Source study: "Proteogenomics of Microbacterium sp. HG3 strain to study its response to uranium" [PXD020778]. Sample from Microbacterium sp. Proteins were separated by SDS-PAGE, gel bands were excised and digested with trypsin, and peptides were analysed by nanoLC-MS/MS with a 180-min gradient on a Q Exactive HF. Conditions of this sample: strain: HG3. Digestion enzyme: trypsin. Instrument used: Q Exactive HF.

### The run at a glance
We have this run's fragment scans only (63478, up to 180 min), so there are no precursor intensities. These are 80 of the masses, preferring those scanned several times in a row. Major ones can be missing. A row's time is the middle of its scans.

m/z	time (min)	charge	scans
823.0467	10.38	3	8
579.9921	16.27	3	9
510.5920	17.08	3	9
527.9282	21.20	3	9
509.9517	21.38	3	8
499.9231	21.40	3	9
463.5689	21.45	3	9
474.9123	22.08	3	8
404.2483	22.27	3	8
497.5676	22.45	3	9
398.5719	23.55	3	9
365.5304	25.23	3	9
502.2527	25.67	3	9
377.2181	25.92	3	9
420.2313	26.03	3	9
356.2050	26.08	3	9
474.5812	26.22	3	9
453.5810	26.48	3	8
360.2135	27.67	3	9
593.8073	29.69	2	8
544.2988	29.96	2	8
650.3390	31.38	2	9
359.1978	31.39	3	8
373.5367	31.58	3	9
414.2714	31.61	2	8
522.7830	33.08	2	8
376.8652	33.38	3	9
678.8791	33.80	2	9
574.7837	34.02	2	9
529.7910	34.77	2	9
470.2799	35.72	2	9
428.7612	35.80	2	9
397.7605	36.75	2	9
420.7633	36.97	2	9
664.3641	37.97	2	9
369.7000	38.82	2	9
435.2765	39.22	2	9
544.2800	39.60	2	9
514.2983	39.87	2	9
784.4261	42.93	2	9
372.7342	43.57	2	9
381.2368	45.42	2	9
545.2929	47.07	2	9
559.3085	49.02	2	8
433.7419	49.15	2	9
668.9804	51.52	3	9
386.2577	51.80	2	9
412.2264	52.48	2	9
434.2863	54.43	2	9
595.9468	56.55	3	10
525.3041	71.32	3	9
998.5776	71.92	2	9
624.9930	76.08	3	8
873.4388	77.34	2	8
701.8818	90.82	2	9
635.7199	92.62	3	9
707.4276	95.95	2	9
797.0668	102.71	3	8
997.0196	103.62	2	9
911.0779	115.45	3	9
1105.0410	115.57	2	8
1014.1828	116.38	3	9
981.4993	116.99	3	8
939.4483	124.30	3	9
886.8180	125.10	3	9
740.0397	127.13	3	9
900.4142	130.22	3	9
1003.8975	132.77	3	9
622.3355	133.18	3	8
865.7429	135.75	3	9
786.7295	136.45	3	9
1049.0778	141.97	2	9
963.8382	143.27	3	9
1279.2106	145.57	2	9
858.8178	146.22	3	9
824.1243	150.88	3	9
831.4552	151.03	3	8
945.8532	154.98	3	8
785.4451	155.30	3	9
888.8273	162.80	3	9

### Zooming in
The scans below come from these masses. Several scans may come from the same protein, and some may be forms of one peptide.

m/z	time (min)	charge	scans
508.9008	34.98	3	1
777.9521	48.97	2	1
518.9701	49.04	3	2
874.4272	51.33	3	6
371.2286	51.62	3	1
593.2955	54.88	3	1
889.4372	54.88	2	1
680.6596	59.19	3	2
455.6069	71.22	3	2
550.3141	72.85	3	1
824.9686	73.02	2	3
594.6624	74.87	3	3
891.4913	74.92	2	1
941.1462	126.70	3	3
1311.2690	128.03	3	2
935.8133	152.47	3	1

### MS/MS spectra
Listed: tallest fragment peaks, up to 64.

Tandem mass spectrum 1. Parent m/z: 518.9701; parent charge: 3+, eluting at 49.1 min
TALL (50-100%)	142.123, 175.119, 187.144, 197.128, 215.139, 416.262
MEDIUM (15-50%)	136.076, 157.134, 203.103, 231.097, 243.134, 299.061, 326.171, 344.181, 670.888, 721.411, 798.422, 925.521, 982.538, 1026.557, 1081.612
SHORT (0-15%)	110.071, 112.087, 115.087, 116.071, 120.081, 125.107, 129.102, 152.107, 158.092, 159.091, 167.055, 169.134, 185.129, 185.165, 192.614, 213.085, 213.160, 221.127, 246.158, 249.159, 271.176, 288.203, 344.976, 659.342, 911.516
Peaks accounted for: 175.12 = y1, 288.20 = y2, 416.26 = y3, 659.34 = y5, 670.89 = y11++, 721.41 = y12++, 215.14 = b2, 344.18 = b3, 158.09 = y1-NH3, 271.18 = y2-NH3, 798.42 = y6-NH3, 982.54 = y8-NH3, 1081.61 = y9-NH3, 197.13 = b2-H2O, 326.17 = b3-H2O, 187.14 = a2, 157.13 = internal AI-CO, 185.13 = internal AI, 185.17 = internal LV-CO, 203.10 = internal TE-CO, 213.09 = internal TE-H2O, 213.16 = internal LV, 231.10 = internal TE, 243.13 = internal EL, 112.09 = immonium R-NH3
Match: ITELVAIRQDQLR (0.99)

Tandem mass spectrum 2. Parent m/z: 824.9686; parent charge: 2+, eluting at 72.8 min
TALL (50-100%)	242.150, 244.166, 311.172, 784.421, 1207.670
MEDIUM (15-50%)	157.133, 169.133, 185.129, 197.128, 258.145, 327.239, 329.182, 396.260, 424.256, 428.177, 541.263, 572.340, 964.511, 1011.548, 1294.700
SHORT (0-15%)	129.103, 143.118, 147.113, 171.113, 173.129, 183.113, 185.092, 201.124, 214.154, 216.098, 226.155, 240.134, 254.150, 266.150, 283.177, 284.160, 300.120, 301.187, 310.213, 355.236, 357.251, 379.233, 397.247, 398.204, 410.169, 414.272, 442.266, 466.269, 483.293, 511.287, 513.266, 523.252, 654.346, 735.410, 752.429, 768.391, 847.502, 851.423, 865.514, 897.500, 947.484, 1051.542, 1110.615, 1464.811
Peaks accounted for: 147.11 = y1, 244.17 = y2, 357.25 = y3, 572.34 = y5, 784.42 = y7, 897.50 = y8, 1011.55 = y9, 1110.62 = y10, 1207.67 = y11, 1294.70 = y12, 1464.81 = y14, 185.13 = b2, 242.15 = b3, 355.24 = b4, 442.27 = b5, 752.43 = b8, 865.51 = b9, 129.10 = y1-H2O, 226.16 = y2-H2O, 424.26 = b5-H2O, 735.41 = b8-NH3, 847.50 = b9-H2O, 157.13 = a2, 214.15 = a3, 327.24 = a4, 414.27 = a5, 143.12 = internal GL-CO, 169.13 = internal PV-CO, 171.11 = internal GL, 173.13 = internal LS-CO, 183.11 = internal LS-H2O, 185.09 = internal SP, 197.13 = internal PV, 201.12 = internal LS, 216.10 = internal SQ, 240.13 = internal GLS-H2O, 258.15 = internal GLS, 266.15 = internal SPV-H2O, 284.16 = internal SPV, 300.12 = internal PDS, 311.17 = internal PVN, 329.18 = internal SQI, 397.25 = internal LSPV, 398.20 = internal SPVN, 428.18 = internal PDSQ, 541.26 = internal PDSQI
Match: IAGLSPVNIPDSQIPK (0.99)

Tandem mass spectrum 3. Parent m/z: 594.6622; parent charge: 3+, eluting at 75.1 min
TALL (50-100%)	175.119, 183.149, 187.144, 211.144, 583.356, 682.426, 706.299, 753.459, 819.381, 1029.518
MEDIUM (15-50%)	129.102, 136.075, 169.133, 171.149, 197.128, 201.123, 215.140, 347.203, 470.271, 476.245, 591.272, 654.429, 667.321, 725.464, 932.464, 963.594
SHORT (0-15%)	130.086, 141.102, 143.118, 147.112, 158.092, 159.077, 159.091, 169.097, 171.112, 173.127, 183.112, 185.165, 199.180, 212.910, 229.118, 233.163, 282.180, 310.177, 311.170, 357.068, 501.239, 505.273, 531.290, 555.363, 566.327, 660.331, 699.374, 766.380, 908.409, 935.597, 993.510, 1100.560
Peaks accounted for: 175.12 = y1, 347.20 = y3, 476.25 = y4, 591.27 = y5, 706.30 = y6, 819.38 = y7, 932.46 = y8, 1029.52 = y9, 1100.56 = y10, 470.27 = b4, 583.36 = b5, 682.43 = b6, 753.46 = b7, 963.59 = b9, 158.09 = y1-NH3, 566.33 = b5-NH3, 555.36 = a5, 654.43 = a6, 725.46 = a7, 935.60 = a9, 141.10 = internal AP-CO, 143.12 = internal VA-CO, 169.10 = internal AP, 171.11 = internal VA, 183.15 = internal PL-CO, 201.12 = internal ID-CO, 211.14 = internal PL, 229.12 = internal ID, 282.18 = internal APL
Match: RLAELVAPLIDDETAR (0.99)

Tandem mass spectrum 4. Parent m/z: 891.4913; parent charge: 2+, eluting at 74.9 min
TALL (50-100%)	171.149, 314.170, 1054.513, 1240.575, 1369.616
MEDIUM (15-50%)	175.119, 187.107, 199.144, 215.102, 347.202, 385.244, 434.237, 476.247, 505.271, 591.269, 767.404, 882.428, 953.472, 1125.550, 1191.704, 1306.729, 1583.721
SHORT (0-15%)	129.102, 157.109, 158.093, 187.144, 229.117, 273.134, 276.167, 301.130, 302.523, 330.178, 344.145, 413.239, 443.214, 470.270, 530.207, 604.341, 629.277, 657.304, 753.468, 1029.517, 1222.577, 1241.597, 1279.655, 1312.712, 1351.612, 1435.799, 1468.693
The same neutral mass as scan 3, at another charge and at about the same time. Recurring here: scan 3's b4, b7, y1, y3, y4, y5 and y9.
Peaks accounted for: 175.12 = y1, 347.20 = y3, 476.25 = y4, 591.27 = y5, 1029.52 = y9, 1312.71 = y12, 470.27 = b4, 753.47 = b7, 1191.70 = b11, 1306.73 = b12, 157.11 = y1-H2O, 158.09 = y1-NH3, 330.18 = y3-NH3
Match: RLAELVAPLIDDETAR (0.90)
Probably co-isolated: VVDVEDATADYVASATR/2 at m/z 891.43, with 199.14 = b2, 276.17 = y2, 314.17 = b3, 413.24 = b4, 434.24 = y4, 505.27 = y5, 604.34 = y6, 657.30 = b6, 767.40 = y7, 882.43 = y8, 953.47 = y9, 1054.51 = y10, 1125.55 = y11, 1240.58 = y12, 1369.62 = y13, 1468.69 = y14, 1583.72 = y15

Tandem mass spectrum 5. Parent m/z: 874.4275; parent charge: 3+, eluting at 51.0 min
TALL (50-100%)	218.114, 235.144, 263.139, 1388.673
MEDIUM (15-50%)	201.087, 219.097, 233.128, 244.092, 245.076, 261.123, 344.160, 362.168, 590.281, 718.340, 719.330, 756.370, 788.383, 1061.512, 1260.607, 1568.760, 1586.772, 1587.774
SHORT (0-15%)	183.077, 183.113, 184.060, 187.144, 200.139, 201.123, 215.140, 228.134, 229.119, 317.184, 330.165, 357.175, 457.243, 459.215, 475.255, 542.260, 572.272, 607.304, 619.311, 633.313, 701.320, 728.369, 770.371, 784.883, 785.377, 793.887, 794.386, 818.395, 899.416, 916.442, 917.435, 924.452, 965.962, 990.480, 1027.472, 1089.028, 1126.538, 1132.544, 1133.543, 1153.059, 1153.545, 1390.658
Peaks accounted for: no assignments
Match: no confident match

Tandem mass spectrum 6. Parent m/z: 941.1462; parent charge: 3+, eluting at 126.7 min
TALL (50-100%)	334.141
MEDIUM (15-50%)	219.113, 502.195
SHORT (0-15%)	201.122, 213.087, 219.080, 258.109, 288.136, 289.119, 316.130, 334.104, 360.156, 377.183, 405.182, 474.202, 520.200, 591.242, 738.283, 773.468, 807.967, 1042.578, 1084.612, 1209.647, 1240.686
Peaks accounted for: 773.47 = y7, 1042.58 = y20++, 334.14 = b3, 405.18 = b4, 520.20 = b5, 591.24 = b6, 738.28 = b7, 1240.69 = y12-NH3, 316.13 = b3-H2O, 502.20 = b5-H2O, 377.18 = a4, 219.08 = internal AM[+15.9949], 219.11 = internal FA, 258.11 = internal ADA
Match: GEFADAM[+15.9949]LDEIATALAGAERPFLLAGR (0.60)

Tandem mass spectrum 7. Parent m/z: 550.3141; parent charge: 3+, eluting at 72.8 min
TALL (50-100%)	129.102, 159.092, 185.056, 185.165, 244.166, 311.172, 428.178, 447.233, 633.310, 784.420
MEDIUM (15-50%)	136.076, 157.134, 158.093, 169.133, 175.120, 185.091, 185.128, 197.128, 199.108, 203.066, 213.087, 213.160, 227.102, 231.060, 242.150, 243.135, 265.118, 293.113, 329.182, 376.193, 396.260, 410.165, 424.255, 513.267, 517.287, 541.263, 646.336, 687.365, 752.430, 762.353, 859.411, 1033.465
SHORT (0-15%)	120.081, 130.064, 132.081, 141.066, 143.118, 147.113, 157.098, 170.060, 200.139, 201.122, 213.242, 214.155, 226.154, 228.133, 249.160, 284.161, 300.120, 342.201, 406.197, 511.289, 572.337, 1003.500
Same neutral mass as scan 2, at another charge and at about the same time. The peaks in common include that scan's b2, b3, b8, y1, y2, y5 and y7.
Peaks accounted for: 147.11 = y1, 244.17 = y2, 572.34 = y5, 687.37 = y6, 784.42 = y7, 185.13 = b2, 242.15 = b3, 752.43 = b8, 129.10 = y1-H2O, 226.15 = y2-H2O, 424.26 = b5-H2O, 157.13 = a2, 214.16 = a3
Match: IAGLSPVNIPDSQIPK (0.95)
Probably co-isolated: VLEYLSSPEWANSR/3 at m/z 550.94, with 175.12 = y1, 213.16 = b2, 342.20 = b3, 376.19 = y3, 447.23 = y4, 633.31 = y5, 762.35 = y6, 859.41 = y7, 1033.47 = y9

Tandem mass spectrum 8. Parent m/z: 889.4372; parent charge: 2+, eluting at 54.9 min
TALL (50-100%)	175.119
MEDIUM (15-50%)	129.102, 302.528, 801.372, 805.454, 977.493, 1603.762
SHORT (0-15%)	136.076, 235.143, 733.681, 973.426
Peaks accounted for: 175.12 = y1, 805.45 = y7, 977.49 = y9, 801.37 = b7, 973.43 = b9, 1603.76 = b15
Match: IEEGRTDGDLAFAIDR (0.55); else IEDGRTEGDLAFAIDR (0.05)
More than one peptide fits the precursor and some of the fragments.
From: Phosphate-binding protein (pstS, A0AAD3ZZ15, Microbacterium maritypicum), if the peptide is right

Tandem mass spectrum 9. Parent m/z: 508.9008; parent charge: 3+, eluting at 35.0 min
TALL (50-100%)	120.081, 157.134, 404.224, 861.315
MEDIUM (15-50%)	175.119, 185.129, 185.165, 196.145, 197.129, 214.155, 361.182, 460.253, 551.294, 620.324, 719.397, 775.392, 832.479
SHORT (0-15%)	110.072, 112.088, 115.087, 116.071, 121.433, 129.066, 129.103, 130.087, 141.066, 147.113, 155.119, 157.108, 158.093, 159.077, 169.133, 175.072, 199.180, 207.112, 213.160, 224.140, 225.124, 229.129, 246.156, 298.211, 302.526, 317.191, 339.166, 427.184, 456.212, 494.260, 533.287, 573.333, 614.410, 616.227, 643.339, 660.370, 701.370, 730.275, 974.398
Peaks accounted for: 175.12 = y1, 246.16 = y2, 317.19 = y3, 404.22 = y4, 551.29 = y5, 861.32 = b7, 974.40 = b8, 157.11 = y1-H2O, 158.09 = y1-NH3, 229.13 = y2-NH3, 533.29 = y5-H2O, 112.09 = immonium R-NH3, 120.08 = immonium F
Match: MNDRNDDLFSAAR (0.99)
Probably co-isolated: ALIVSEGTVK/2 at m/z 508.80, with 147.11 = y1, 185.13 = b2, 298.21 = b3, 620.32 = y6, 719.40 = y7, 832.48 = y8

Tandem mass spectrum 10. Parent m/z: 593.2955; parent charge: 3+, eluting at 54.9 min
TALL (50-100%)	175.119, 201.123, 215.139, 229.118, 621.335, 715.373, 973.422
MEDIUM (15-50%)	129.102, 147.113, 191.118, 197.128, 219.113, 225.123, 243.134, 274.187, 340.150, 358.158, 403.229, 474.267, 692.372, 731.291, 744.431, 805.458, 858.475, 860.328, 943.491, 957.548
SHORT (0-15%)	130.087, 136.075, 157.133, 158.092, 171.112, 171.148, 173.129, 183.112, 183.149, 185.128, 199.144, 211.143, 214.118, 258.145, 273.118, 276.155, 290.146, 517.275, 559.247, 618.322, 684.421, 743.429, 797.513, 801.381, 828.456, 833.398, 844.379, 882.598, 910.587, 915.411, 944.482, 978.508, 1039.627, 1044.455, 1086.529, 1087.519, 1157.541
Peaks accounted for: 175.12 = y1, 290.15 = y2, 403.23 = y3, 474.27 = y4, 621.34 = y5, 692.37 = y6, 805.46 = y7, 243.13 = b2, 801.38 = b7, 973.42 = b9, 1157.54 = b11, 158.09 = y1-NH3, 273.12 = y2-NH3, 225.12 = b2-H2O, 215.14 = a2, 157.13 = internal LA-CO, 185.13 = internal LA, 191.12 = internal AF-CO, 201.12 = internal DL-CO, 219.11 = internal AF, 229.12 = internal DL
Match: IEEGRTDGDLAFAIDR (0.50); else IEDGRTEGDLAFAIDR (0.40)
More than one peptide fits the precursor and some of the fragments.
From: Phosphate-binding protein (pstS, A0AAD3ZZ15, Microbacterium maritypicum), if the peptide is right

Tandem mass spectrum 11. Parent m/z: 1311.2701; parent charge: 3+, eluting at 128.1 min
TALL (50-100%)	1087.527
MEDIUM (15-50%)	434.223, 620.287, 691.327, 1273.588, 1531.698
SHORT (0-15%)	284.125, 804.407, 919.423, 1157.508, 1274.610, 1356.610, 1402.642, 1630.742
Peaks accounted for: 434.22 = y4, 620.29 = y6, 691.33 = y7, 804.41 = y8, 919.42 = y9, 1087.53 = y11, 1273.59 = y12, 1402.64 = y13, 1531.70 = y14, 1630.74 = y15, 1157.51 = b11, 1356.61 = b13, 284.13 = internal PAD
Match: SGTTGNFTDYLAQTAGDVWTAGSVEEWPADLAGESAEK (0.90)
From: Phosphate-binding protein (pstS, A0AAD3ZZ15, Microbacterium maritypicum)

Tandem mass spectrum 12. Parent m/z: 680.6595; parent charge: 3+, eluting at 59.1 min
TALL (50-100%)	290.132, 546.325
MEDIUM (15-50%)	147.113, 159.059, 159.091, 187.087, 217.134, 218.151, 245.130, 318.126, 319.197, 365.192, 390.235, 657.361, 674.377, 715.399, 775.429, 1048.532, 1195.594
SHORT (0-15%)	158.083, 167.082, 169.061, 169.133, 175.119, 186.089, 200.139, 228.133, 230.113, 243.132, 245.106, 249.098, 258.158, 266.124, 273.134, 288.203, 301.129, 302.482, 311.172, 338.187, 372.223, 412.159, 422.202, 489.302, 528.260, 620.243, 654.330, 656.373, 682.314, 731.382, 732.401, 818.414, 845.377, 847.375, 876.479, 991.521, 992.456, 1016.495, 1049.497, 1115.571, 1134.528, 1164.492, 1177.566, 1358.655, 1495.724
Peaks accounted for: 147.11 = y1, 218.15 = y2, 319.20 = y3, 390.24 = y4, 489.30 = y5, 546.33 = y6, 674.38 = y7, 775.43 = y8, 876.48 = y9, 1048.53 = y11, 1195.59 = y12, 1358.66 = y13, 1495.72 = y14, 318.13 = b2, 682.31 = b5, 845.38 = b6, 992.46 = b7, 1164.49 = b9, 200.14 = y2-H2O, 372.22 = y4-H2O, 656.37 = y7-H2O, 657.36 = y7-NH3, 290.13 = a2, 186.09 = internal QG, 228.13 = internal VQ, 230.11 = internal TQ, 266.12 = internal QH, 273.13 = internal HY-CO, 301.13 = internal HY, 365.19 = internal VQH, 528.26 = internal VQHY, 159.09 = immonium W
Match: MWVQHYFGDTTQGVATAK (0.99)
From: CDP-glycerol glycerophosphotransferase family protein (NMQ05_11555, A0ACD4B2J5, Microbacterium maritypicum)

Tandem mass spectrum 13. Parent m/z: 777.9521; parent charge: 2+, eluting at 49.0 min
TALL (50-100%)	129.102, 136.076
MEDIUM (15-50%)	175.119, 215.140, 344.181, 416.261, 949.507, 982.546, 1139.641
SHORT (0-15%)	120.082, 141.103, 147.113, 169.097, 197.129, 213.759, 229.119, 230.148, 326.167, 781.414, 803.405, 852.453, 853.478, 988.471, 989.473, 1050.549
Same neutral mass as scan 1, in a different charge state and at about the same time. Shared peaks include scan 1's b2, b3, y1 and y3.
Peaks accounted for: 175.12 = y1, 416.26 = y3, 215.14 = b2, 344.18 = b3, 1139.64 = b10, 982.55 = y8-NH3, 197.13 = b2-H2O, 326.17 = b3-H2O
Match: ITELVAIRQDQLR (0.90)
Probably co-isolated: MKELEELDYETPANSGFTKK/3 at m/z 777.38, with 147.11 = y1, 781.41 = y7, 852.45 = y8, 949.51 = y9, 988.47 = b8

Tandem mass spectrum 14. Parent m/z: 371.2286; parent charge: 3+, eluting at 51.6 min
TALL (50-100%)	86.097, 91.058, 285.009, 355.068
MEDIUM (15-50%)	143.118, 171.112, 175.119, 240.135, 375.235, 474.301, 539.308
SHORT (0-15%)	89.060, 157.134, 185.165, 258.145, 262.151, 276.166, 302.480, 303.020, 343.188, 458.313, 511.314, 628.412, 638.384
Peaks accounted for: 175.12 = y1, 262.15 = y2, 375.24 = y3, 474.30 = y4, 343.19 = b2, 539.31 = b4, 511.31 = a4, 86.10 = immonium L/I
Match: RWPVVVLSR (0.99)
From: CDP-glycerol glycerophosphotransferase family protein (NMQ05_11555, A0ACD4B2J5, Microbacterium maritypicum)

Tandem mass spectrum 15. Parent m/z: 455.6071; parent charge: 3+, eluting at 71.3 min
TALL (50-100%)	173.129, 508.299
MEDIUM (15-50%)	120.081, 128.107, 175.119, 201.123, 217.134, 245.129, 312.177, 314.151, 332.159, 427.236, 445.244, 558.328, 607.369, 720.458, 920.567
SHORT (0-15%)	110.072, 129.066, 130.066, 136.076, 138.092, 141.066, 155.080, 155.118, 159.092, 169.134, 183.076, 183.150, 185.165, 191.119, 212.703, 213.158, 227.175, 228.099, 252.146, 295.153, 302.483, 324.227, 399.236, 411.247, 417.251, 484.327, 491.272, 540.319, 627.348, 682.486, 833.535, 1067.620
Peaks accounted for: 175.12 = y1, 312.18 = y2, 411.25 = y3, 508.30 = y4, 607.37 = y5, 720.46 = y6, 833.54 = y7, 920.57 = y8, 201.12 = b2, 445.24 = b4, 295.15 = y2-NH3, 491.27 = y4-NH3, 427.24 = b4-H2O, 627.35 = b6-H2O, 173.13 = a2, 417.25 = a4, 185.17 = internal IV-CO, 213.16 = internal IV, 217.13 = internal PF-CO, 227.18 = internal II, 245.13 = internal PF, 314.15 = internal PFS-H2O, 332.16 = internal PFS, 558.33 = internal PFSII, 110.07 = immonium H, 120.08 = immonium F
Match: VTPFSIIVPVHR (0.99)

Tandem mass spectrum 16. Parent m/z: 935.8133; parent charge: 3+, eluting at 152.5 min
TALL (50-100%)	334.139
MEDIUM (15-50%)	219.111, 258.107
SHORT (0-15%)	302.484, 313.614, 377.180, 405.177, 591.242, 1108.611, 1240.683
Peaks accounted for: 334.14 = b3, 405.18 = b4, 591.24 = b6, 1240.68 = y12-NH3, 377.18 = a4, 219.11 = internal FA, 258.11 = internal ADA
Match: GEFADAMLDEIATALAGAERPFLLAGR (0.60)

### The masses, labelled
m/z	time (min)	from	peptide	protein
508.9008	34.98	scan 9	MNDRNDDLFSAAR	-
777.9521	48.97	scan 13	ITELVAIRQDQLR	-
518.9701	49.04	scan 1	ITELVAIRQDQLR	-
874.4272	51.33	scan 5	no label	-
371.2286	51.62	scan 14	RWPVVVLSR	CDP-glycerol glycerophosphotransferase family protein (A0ACD4B2J5)
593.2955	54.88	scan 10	IEEGRTDGDLAFAIDR (only a guess)	pstS, if the peptide is right
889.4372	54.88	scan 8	IEEGRTDGDLAFAIDR (uncertain)	pstS, if the peptide is right
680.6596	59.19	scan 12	MWVQHYFGDTTQGVATAK	CDP-glycerol glycerophosphotransferase family protein (A0ACD4B2J5)
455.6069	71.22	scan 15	VTPFSIIVPVHR	-
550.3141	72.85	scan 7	IAGLSPVNIPDSQIPK	-
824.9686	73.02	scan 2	IAGLSPVNIPDSQIPK	-
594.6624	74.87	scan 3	RLAELVAPLIDDETAR	-
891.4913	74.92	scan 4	RLAELVAPLIDDETAR	-
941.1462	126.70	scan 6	GEFADAM[+15.9949]LDEIATALAGAERPFLLAGR (uncertain)	-
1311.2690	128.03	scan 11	SGTTGNFTDYLAQTAGDVWTAGSVEEWPADLAGESAEK	pstS
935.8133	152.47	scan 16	GEFADAMLDEIATALAGAERPFLLAGR (uncertain)	-

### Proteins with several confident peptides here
- Scans 12 and 14: 2 peptides of CDP-glycerol glycerophosphotransferase family protein (NMQ05_11555, A0ACD4B2J5, Microbacterium maritypicum). These scans cover residues 71-79 and 371-388 of its 427 residues.